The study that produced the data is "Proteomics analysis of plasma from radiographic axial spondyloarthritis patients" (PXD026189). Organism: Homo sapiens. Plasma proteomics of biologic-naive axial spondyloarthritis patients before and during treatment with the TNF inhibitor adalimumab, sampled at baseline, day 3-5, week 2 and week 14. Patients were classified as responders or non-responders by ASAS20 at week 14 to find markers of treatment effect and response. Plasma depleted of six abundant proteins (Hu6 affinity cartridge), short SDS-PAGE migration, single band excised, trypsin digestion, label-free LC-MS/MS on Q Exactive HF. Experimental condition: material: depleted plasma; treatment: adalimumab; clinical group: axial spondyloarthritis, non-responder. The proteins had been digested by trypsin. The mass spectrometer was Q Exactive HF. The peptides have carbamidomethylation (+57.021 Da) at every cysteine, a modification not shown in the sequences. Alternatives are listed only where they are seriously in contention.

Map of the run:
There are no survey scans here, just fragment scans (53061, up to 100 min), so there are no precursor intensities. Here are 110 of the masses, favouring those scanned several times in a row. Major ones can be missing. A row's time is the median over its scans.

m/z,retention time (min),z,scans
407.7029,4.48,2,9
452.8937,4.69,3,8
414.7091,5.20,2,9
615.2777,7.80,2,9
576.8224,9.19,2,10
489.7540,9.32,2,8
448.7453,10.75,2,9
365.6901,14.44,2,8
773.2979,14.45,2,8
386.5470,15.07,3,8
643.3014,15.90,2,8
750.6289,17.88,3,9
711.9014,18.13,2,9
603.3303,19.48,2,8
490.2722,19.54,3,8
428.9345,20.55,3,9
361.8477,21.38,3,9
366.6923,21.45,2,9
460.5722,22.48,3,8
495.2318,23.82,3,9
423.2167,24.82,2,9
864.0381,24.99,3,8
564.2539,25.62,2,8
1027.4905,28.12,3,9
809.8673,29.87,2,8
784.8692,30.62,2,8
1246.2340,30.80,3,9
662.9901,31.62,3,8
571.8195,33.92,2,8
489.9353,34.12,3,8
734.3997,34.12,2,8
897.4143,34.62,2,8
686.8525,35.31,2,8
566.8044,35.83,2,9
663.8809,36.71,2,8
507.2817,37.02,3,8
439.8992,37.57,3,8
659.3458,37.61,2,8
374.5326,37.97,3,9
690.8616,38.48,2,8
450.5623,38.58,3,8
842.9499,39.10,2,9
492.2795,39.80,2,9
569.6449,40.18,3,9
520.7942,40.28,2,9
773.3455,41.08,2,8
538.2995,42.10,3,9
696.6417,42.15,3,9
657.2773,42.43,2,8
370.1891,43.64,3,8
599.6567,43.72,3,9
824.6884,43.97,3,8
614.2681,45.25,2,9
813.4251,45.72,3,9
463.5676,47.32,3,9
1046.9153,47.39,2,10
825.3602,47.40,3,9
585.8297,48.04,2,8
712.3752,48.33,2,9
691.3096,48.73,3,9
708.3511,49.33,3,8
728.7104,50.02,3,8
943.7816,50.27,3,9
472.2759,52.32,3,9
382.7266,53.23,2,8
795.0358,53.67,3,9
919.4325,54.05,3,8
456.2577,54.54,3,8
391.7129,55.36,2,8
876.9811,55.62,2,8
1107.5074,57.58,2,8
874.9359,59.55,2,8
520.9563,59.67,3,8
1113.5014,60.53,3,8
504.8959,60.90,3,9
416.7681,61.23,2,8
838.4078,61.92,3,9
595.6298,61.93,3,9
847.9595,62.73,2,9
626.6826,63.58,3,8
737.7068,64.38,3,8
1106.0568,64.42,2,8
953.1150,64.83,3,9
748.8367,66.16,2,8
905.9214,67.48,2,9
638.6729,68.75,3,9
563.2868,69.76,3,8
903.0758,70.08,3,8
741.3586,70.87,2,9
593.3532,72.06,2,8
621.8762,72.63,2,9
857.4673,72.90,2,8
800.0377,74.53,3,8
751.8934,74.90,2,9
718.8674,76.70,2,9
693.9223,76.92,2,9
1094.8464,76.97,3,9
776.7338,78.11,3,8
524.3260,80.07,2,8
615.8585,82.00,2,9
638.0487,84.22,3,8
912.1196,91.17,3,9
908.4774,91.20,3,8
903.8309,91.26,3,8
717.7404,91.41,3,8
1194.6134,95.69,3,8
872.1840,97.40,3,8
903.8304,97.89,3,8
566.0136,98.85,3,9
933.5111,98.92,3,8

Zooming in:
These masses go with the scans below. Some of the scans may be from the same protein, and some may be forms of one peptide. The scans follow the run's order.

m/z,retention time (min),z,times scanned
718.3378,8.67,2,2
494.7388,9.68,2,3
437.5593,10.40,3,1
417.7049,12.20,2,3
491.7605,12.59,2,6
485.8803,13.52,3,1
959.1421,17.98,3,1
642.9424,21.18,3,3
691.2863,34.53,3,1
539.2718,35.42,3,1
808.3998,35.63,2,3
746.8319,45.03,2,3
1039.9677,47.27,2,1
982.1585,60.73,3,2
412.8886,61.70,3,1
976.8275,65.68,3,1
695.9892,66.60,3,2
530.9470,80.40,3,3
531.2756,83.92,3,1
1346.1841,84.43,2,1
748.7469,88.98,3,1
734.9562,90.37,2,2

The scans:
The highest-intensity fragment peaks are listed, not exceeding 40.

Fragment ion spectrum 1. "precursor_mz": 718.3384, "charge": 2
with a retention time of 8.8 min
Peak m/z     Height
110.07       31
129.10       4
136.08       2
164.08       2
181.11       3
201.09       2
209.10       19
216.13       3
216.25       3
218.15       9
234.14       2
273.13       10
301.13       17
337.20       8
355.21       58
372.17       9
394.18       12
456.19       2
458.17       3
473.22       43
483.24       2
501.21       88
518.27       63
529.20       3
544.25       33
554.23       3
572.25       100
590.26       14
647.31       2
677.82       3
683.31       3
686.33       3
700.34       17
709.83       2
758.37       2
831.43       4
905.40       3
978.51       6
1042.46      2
Peptide candidates:
- DTSKVM[+15.9949]NHICSK	high, 90%
Ion assignments: imm(H) = 110.07, y3 = 394.18, b9-CH4SO = 978.51, y1-H2O = 129.10, p-CH4SO²⁺ = 686.33, y2-H2O = 216.13, y7 = 905.40, y6 = 758.37, p-NH3²⁺ = 709.83, y2 = 234.14

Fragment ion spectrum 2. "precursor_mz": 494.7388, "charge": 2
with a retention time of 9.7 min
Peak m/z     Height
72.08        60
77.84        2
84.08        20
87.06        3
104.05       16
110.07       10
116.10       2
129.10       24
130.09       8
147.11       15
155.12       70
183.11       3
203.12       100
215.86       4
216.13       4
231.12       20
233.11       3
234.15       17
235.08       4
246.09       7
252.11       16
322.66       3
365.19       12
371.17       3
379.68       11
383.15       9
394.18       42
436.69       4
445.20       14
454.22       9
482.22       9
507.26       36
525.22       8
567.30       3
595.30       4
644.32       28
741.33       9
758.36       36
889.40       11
Compared with scan 1, this peptide measures about 447.20 Da lighter. Shared peaks include scan 1's y2, y3 and y6.
Peptide candidates:
- VMNHICSK	very high, 99%
Ion assignments: a2 = 203.12, imm(V) = 72.08, y3 = 394.18, y4 = 507.26, y6 = 758.36, y5 = 644.32, y1-H2O = 129.10, b2 = 231.12, imm(K-NH3) = 84.08, y2 = 234.15, int. NH = 252.11, imm(M) = 104.05, y1 = 147.11, y7²⁺ = 445.20, int. NHI = 365.19, y7 = 889.40, y6²⁺ = 379.68, imm(H) = 110.07, int. MNH = 383.15, b4 = 482.22, y6-NH3 = 741.33, a4 = 454.22, int. NHIC = 525.22, y1-NH3 = 130.09, int. MN = 246.09, b5 = 595.30, y7-NH3²⁺ = 436.69, y2-H2O = 216.13, y5²⁺ = 322.66, a5 = 567.30, imm(N) = 87.06, y6-NH3²⁺ = 371.17

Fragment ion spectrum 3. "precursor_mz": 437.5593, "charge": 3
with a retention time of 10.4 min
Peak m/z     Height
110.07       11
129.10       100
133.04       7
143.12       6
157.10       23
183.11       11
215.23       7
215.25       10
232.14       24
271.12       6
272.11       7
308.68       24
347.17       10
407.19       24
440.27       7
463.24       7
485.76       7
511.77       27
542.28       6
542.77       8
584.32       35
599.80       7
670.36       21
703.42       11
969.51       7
Peptide candidates:
- CKPPPDIRN[+0.9840]GR	very high, 98%
Ion assignments: y9²⁺ = 511.77, y5²⁺ = 308.68, int. PPPD = 407.19, y2 = 232.14, y3 = 347.17, y8²⁺ = 463.24, a1 = 133.04, b2-NH3 = 272.11, b2-H2O = 271.12

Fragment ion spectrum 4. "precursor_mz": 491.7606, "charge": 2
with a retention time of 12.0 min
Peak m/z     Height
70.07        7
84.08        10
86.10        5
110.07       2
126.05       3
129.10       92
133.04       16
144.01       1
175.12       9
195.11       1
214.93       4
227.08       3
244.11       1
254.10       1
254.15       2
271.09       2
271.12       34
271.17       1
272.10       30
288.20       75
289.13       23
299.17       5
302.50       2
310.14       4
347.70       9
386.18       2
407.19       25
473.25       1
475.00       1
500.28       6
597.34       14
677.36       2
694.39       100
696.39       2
Peptide candidates:
- CKPPPDIR	very high, 99%
Ion assignments: y6 = 694.39, y2 = 288.20, b2-H2O = 271.12, b2-NH3 = 272.10, int. PPPD = 407.19, b2 = 289.13, a1 = 133.04, y5 = 597.34, imm(K-NH3) = 84.08, y6²⁺ = 347.70, y1 = 175.12, imm(P) = 70.07, y4 = 500.28, y5²⁺ = 299.17, imm(L/I) = 86.10, int. PPD = 310.14, b3 = 386.18, y6-NH3 = 677.36, int. PP = 195.11, y2-NH3 = 271.17

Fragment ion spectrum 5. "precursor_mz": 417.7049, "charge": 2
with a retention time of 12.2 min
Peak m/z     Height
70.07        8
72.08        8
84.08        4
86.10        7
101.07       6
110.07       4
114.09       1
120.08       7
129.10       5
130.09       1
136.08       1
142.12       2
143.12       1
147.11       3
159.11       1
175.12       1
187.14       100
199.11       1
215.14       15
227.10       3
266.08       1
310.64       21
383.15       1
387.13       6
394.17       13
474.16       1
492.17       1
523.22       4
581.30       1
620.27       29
Peptide candidates:
- TLPECSK	high, 95%
Ion assignments: a2 = 187.14, y5 = 620.27, y5²⁺ = 310.64, b2 = 215.14, y3 = 394.17, imm(P) = 70.07, imm(L/I) = 86.10, int. PEC = 387.13, y1-H2O = 129.10, imm(K-NH3) = 84.08, y4 = 523.22, int. PE = 227.10, y1 = 147.11, y1-NH3 = 130.09, int. PECS = 474.16, int. PE-CO = 199.11

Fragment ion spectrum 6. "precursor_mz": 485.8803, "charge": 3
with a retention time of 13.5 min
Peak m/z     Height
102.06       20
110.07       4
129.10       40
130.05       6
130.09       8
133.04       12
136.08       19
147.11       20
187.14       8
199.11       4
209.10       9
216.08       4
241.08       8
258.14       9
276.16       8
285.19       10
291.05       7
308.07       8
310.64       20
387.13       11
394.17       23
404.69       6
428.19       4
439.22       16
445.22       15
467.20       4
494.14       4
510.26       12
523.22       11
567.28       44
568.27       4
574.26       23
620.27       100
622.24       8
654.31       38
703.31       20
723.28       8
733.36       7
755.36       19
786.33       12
Against scan 5, this peptide measures about 621.22 Da heavier. Shared peaks include that scan's y1, y3, y4, y5 and y5²⁺.
Peptide candidates:
- CM[+15.9949]ADKTLPECSK	very high, 99%
Ion assignments: y5 = 620.27, y1-H2O = 129.10, y3 = 394.17, y5²⁺ = 310.64, imm(E) = 102.06, y1 = 147.11, a1 = 133.04, int. PEC = 387.13, y4 = 523.22, b6 = 723.28, y1-NH3 = 130.09, b2 = 308.07, b5 = 622.24, y6 = 733.36, b4 = 494.14

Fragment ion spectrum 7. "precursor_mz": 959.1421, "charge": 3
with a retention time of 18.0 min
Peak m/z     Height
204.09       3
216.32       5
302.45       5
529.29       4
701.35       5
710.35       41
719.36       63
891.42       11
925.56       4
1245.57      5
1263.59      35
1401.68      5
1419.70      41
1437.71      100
Peptide candidates: unassigned

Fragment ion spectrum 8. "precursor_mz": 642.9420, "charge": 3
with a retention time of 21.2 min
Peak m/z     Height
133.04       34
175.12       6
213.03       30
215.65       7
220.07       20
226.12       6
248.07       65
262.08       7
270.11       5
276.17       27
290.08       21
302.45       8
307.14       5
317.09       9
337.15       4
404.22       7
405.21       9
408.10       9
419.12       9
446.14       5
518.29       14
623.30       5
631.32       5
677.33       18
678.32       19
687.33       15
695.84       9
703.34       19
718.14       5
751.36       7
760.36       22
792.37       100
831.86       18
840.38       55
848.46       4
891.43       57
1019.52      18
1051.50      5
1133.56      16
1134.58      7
Peptide candidates:
- SCCEEQNKVNCLQ[+0.9840]TR	high, 95%
Ion assignments: y6 = 792.37, b2 = 248.07, y7 = 891.43, y13²⁺ = 840.38, imm(C(cam)) = 133.04, y2 = 276.17, y12²⁺ = 760.36, int. CE = 290.08, a2 = 220.07, y5 = 678.32, y13-NH3²⁺ = 831.86, y8 = 1019.52, y9 = 1133.56, y11-NH3²⁺ = 687.33, y4 = 518.29, int. CEE = 419.12, y3 = 405.21, b3 = 408.10, y11²⁺ = 695.84, int. CE-CO = 262.08, y12-H2O²⁺ = 751.36, y1 = 175.12, y10²⁺ = 631.32

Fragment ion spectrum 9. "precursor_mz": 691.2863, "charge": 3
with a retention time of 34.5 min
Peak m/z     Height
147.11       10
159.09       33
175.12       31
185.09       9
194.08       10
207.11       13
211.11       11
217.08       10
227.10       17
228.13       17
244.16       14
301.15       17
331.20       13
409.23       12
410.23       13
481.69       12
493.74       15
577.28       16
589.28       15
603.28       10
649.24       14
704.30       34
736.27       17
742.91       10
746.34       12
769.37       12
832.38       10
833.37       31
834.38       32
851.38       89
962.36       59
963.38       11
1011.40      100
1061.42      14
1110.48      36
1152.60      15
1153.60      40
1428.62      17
Peptide candidates:
- CCKAESPEVCFN[+0.9840]EESPK	very high, 99%
Ion assignments: y8 = 1011.40, y7 = 851.38, b8 = 962.36, y9 = 1110.48, y6 = 704.30, y7-H2O iso1 = 834.38, y7-H2O = 833.37, int. PE = 227.10, b6 = 736.27, y5 = 589.28, b5 = 649.24, b9 = 1061.42, y2 = 244.16, y3 = 331.20, b8²⁺ = 481.69, b16²⁺ = 963.38, y1 = 147.11, int. ES = 217.08, int. SP = 185.09

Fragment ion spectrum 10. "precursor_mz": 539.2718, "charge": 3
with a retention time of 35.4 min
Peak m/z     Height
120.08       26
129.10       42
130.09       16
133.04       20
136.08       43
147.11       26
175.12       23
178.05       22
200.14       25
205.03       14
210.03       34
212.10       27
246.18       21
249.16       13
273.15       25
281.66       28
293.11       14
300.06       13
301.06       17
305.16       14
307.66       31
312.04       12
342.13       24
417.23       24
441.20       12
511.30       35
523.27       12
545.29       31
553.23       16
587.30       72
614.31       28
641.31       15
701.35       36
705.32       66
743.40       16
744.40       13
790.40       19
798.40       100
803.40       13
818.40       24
Peptide candidates:
- RLM[+15.9949]QCLPNPEDVK	very high, 99%
Ion assignments: y7 = 798.40, y5 = 587.30, b5 = 705.32, y1-H2O = 129.10, b4 = 545.29, int. PN = 212.10, y1 = 147.11, b4²⁺ = 273.15, b6 = 818.40, b3 = 417.23, int. PED = 342.13, y2 = 246.18, imm(C(cam)) = 133.04, a6 = 790.40, int. PNPED = 553.23, y1-NH3 = 130.09, int. PEDV = 441.20

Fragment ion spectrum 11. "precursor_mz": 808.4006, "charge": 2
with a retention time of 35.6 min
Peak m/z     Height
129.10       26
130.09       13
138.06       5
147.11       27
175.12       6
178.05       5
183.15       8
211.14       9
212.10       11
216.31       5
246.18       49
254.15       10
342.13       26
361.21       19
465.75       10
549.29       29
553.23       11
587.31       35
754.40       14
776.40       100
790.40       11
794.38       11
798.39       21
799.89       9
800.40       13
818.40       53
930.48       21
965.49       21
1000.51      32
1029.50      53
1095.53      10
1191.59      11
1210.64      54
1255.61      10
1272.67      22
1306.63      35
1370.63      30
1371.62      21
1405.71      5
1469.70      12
Same neutral mass as scan 10, at another charge and at about the same time. Recurring here: scan 10's b6, y1, y2, y5 and y7.
Peptide candidates:
- RLM[+15.9949]QCLPNPEDVK	high, 90%
Ion assignments: p-CH4SO²⁺ = 776.40, b6 = 818.40, b8 = 1029.50, y2 = 246.18, b11-CH4SO = 1306.63, y5 = 587.31, b11 = 1370.63, y1 = 147.11, y1-H2O = 129.10, int. PED = 342.13, y7 = 798.39, y3 = 361.21, b6-CH4SO = 754.40, b6-H2O = 800.40, y1-NH3 = 130.09, b12 = 1469.70, int. PNPED = 553.23, b10-CH4SO = 1191.59, b10 = 1255.61, p-NH3²⁺ = 799.89

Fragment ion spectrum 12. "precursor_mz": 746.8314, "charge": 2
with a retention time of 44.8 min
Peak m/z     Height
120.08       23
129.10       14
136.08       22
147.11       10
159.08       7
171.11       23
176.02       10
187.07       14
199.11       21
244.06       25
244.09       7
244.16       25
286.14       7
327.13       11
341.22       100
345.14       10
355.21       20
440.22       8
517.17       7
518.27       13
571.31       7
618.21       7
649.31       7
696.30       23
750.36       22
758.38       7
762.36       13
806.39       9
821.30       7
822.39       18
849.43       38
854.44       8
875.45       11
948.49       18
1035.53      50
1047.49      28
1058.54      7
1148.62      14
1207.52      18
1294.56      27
Peptide candidates:
- TPSCGDICNFPPK	very high, 99%
Ion assignments: y3 = 341.22, y9 = 1047.49, y11 = 1294.56, y2 = 244.16, imm(F) = 120.08, y12²⁺ = 696.30, a2 = 171.11, b2 = 199.11, y10 = 1207.52, y1-H2O = 129.10, y6 = 762.36, y7 = 875.45, y1 = 147.11, b6 = 618.21, int. PSCGD = 517.17, b3 = 286.14

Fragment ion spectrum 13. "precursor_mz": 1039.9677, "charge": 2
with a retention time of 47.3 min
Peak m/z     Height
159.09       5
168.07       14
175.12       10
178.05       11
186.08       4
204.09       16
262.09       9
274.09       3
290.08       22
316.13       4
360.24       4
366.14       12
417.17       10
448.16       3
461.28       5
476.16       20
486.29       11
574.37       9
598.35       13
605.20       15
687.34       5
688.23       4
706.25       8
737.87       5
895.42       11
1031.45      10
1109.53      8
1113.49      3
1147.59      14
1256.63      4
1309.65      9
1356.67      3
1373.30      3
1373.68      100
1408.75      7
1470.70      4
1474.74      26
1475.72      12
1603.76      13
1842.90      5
Peptide candidates:
- CEWETPEGCEQVLTGKR	very high, 99%
Ion assignments: y12 = 1373.68, y13 = 1474.74, b2 = 290.08, b3 = 476.16, b4 = 605.20, y10 = 1147.59, y14 = 1603.76, y15²⁺ = 895.42, p-NH3²⁺ = 1031.45, y1 = 175.12, int. WET = 417.17, y5 = 574.37, a2 = 262.09, b5 = 706.25, imm(W) = 159.09, y4 = 461.28, y13²⁺ = 737.87, y12²⁺ = 687.34, b5-H2O = 688.23, y3 = 360.24, int. EW = 316.13, y12-NH3 = 1356.67, a3 = 448.16

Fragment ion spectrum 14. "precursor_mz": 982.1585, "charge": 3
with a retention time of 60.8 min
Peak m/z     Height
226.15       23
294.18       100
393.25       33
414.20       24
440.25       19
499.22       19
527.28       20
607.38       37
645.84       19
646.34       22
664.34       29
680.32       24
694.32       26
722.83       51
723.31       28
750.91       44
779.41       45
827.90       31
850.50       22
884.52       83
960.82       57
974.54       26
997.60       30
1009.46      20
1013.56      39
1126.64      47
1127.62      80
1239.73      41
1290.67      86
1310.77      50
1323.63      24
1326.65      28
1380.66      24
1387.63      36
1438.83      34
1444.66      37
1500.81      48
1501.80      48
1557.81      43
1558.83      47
Peptide candidates:
- KPDVSHGEM[+15.9949]VSGFGPIYNYKDTIVFK	very high, 99%
Ion assignments: y2 = 294.18, y10 = 1290.67, y9 = 1127.62, p-CH4SO³⁺ = 960.82, b14²⁺ = 722.83, y12 iso1 = 1501.80, y12 = 1500.81, y13²⁺ = 779.41, y12²⁺ = 750.91, y13 = 1557.81, y8 = 1013.56, y5 = 607.38, b14 = 1444.66, b13 = 1387.63, y3 = 393.25, b16²⁺ = 827.90, b6 = 664.34, b13²⁺ = 694.32, b13-CH4SO = 1323.63, b2 = 226.15, y7 = 850.50, b6-H2O = 646.34, b5 = 527.28, b4 = 440.25, y10²⁺ = 645.84, b9²⁺ = 499.22

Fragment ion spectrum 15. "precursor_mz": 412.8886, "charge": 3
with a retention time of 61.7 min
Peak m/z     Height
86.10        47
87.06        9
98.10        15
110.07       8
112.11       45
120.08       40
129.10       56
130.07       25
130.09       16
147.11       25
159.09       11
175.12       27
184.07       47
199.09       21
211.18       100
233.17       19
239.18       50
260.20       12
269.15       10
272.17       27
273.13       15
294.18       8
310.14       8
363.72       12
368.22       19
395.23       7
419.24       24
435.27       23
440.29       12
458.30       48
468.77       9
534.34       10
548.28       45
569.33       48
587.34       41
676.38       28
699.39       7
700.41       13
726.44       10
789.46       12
Peptide candidates:
- NWFLKEFPR	very high, 99%
Ion assignments: imm(L/I) = 86.10, y4 = 548.28, imm(F) = 120.08, y5 = 676.38, y1 = 175.12, y2 = 272.17, y3 = 419.24, a2 = 273.13, y6 = 789.46, imm(W) = 159.09, y7²⁺ = 468.77, a1 = 87.06, y6²⁺ = 395.23

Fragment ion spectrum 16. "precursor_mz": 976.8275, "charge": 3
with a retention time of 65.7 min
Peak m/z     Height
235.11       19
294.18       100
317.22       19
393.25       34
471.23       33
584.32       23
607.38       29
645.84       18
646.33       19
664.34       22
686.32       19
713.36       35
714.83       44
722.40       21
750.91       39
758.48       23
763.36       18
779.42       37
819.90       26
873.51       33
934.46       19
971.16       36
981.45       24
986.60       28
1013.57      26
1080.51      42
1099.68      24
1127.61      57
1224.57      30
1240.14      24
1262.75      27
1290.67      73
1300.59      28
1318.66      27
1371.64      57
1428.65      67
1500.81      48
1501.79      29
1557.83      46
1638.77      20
Relative to scan 14, this peptide measures about 15.99 Da lighter. Recurring here: that scan's y8, y9, y10, y10²⁺, y12, y12²⁺, y13 and y13²⁺. Moved by the same mass, divided by the ion's charge: scan 14's b13 to 1371.64, b13²⁺ to 686.32, b14 to 1428.65, b14²⁺ to 714.83, b16²⁺ to 819.90.
Peptide candidates:
- KPDVSHGEMVSGFGPIYNYKDTIVFK	very high, 99%
Ion assignments: y2 = 294.18, y10 = 1290.67, b14 = 1428.65, y9 = 1127.61, b13 = 1371.64, y12 = 1500.81, y13 = 1557.83, b14²⁺ = 714.83, b10 = 1080.51, y12²⁺ = 750.91, y13²⁺ = 779.42, y3 = 393.25, b12 = 1224.57, y5 = 607.38, b16²⁺ = 819.90, y8 = 1013.57, b9 = 981.45, b6 = 664.34, y6 = 722.40, b6-H2O = 646.33, b13²⁺ = 686.32, y10²⁺ = 645.84, b15²⁺ = 763.36

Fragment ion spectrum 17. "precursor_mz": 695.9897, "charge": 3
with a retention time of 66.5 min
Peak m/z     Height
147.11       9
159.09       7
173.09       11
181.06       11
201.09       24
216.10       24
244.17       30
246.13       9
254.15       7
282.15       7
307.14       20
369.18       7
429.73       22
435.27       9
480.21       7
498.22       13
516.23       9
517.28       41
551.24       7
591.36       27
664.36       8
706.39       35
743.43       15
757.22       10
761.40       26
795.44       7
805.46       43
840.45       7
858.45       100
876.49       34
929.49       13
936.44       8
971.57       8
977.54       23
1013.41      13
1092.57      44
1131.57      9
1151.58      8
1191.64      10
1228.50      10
Peptide candidates:
- SQCLEDHTWAPPFPICK	very high, 99%
Ion assignments: y7 = 858.45, y4 = 517.28, y6 = 761.40, b2 = 216.10, y7²⁺ = 429.73, y2 = 307.14, y8 = 929.49, b10 = 1228.50, y1 = 147.11, imm(W) = 159.09

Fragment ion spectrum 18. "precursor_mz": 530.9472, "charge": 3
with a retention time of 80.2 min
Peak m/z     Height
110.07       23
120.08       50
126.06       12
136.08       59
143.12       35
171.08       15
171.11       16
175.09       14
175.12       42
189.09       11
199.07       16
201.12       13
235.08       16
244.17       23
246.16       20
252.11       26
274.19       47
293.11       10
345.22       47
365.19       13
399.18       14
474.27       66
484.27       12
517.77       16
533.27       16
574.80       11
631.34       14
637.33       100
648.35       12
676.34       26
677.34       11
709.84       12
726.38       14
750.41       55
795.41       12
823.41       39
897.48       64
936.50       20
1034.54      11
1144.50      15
Peptide candidates:
- ESLLNHFLYEVAR	very high, 99%
Ion assignments: y5 = 637.33, y4 = 474.27, y7 = 897.48, imm(Y) = 136.08, y6 = 750.41, imm(F) = 120.08, y3 = 345.22, y1 = 175.12, b7-H2O = 823.41, int. VA-CO = 143.12, b6-H2O = 676.34, int. NH = 252.11, imm(H) = 110.07, b8-H2O = 936.50, y2 = 246.16, b2-H2O = 199.07, y8²⁺ = 517.77, int. VA = 171.11, y10²⁺ = 631.34, int. NHF = 399.18, int. LNH = 365.19, int. SL = 201.12, y8 = 1034.54, y9²⁺ = 574.80, a2 = 189.09, int. YE = 293.11

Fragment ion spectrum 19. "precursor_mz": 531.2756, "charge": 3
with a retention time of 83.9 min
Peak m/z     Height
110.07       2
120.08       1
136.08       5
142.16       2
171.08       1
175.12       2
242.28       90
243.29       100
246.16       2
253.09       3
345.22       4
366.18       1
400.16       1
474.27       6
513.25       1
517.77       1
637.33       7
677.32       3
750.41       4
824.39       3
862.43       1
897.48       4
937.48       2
Against scan 18, the neutral mass is about 0.99 Da heavier. Shared peaks include scan 18's y1, y2, y3, y4, y5, y6, y7 and y8²⁺.
Peptide candidates:
- ESLLN[+0.9840]HFLYEVAR	high, 90%
Ion assignments: y5 = 637.33, y4 = 474.27, imm(Y) = 136.08, y3 = 345.22, y6 = 750.41, y7 = 897.48, b7-H2O = 824.39, b6-H2O = 677.32, y1 = 175.12, b8-H2O = 937.48, imm(H) = 110.07, y2 = 246.16, imm(F) = 120.08, y8²⁺ = 517.77

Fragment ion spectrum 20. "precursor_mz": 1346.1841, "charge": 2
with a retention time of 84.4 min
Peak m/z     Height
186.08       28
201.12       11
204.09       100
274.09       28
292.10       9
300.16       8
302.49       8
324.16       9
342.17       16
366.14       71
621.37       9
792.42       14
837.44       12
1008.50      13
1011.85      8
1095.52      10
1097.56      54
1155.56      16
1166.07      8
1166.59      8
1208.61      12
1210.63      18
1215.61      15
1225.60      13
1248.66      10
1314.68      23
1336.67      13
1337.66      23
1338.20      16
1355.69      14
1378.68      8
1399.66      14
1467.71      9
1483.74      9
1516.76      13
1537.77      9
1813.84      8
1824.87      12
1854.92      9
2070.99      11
Peptide candidates:
- LKHELTDEELQSLFTN[+0.9840]FANVVDK	high, 95%
Ion assignments: p-NH3²⁺ = 1337.66, y10 = 1155.56, b21²⁺ = 1215.61, y12 = 1355.69, y7 = 792.42, y21²⁺ = 1225.60, y9 = 1008.50, b11 = 1336.67, b10 = 1208.61, b7 = 837.44, y18 = 2070.99, b9 = 1095.52, y16 = 1854.92, b5 = 621.37, y13 = 1483.74, b20²⁺ = 1166.07

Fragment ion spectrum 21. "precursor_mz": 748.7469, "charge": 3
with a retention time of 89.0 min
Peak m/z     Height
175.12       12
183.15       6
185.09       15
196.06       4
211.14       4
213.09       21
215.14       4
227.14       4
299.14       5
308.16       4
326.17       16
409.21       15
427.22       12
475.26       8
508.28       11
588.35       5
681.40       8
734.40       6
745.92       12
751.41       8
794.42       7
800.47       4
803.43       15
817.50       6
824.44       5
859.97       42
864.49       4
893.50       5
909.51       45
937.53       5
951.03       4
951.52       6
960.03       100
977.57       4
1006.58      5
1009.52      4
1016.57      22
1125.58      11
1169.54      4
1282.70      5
Peptide candidates:
- SLPEADLHLTKALTHTVAP[+15.9949]TL	very low, 25%
- SLPEADLHLTKALTH[+15.9949]TVAPTL	very low, 10%
Too few site-determining ions to place the modification firmly.
Ion assignments (top candidate): y17²⁺ = 909.51, b4-H2O = 409.21, b4 = 427.22, b14²⁺ = 745.92, y14-NH3²⁺ = 751.41, y2-H2O = 215.14

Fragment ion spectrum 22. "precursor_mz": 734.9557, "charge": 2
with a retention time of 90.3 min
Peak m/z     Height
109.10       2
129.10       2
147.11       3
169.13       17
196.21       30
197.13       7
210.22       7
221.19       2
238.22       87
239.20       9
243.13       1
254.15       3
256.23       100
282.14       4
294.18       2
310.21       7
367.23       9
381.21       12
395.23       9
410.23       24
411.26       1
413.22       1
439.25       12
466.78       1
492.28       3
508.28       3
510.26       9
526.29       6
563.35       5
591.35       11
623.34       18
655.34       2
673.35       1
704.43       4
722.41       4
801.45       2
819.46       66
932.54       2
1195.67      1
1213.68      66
Peptide candidates: no reliable match

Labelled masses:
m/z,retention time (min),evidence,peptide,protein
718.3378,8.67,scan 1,DTSKVM[+15.9949]NHICSK,AFM
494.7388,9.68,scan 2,VMNHICSK,AFM
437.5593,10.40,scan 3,CKPPPDIRN[+0.9840]GR,C4BPA
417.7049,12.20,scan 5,TLPECSK,AFM
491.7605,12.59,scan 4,CKPPPDIR,C4BPA
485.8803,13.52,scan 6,CM[+15.9949]ADKTLPECSK,AFM
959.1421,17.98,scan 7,unassigned,-
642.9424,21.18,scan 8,SCCEEQNKVNCLQ[+0.9840]TR,AFM
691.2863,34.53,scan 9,CCKAESPEVCFN[+0.9840]EESPK,AFM
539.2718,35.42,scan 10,RLM[+15.9949]QCLPNPEDVK,C4BPA
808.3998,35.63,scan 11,RLM[+15.9949]QCLPNPEDVK,C4BPA
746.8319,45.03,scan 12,TPSCGDICNFPPK,C4BPA
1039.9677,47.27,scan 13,CEWETPEGCEQVLTGKR,C4BPA
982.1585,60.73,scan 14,KPDVSHGEM[+15.9949]VSGFGPIYNYKDTIVFK,C4BPA
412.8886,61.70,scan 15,NWFLKEFPR,APOL1
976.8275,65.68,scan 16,KPDVSHGEMVSGFGPIYNYKDTIVFK,C4BPA
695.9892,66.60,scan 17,SQCLEDHTWAPPFPICK,C4BPB
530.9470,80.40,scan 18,ESLLNHFLYEVAR,AFM
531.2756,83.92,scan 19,ESLLN[+0.9840]HFLYEVAR,AFM
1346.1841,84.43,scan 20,LKHELTDEELQSLFTN[+0.9840]FANVVDK,AFM
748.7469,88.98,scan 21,SLPEADLHLTKALTHTVAP[+15.9949]TL (only a guess),"WDR87, if the peptide is right"
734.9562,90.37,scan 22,unassigned,-

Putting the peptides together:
- Scans 1, 2, 5, 6, 8, 9, 18, 19 and 20: 8 peptides of Afamin (AFM, P43652). These scans cover residues 77-88, 156-168, 191-205, 280-291 and 557-596 of its 599 residues.
- Scans 3, 4, 10, 11, 12, 13, 14 and 16: 6 peptides of C4b-binding protein alpha chain (C4BPA, P04003). These scans cover residues 175-185, 241-266, 419-431 and 538-566 of its 597 residues.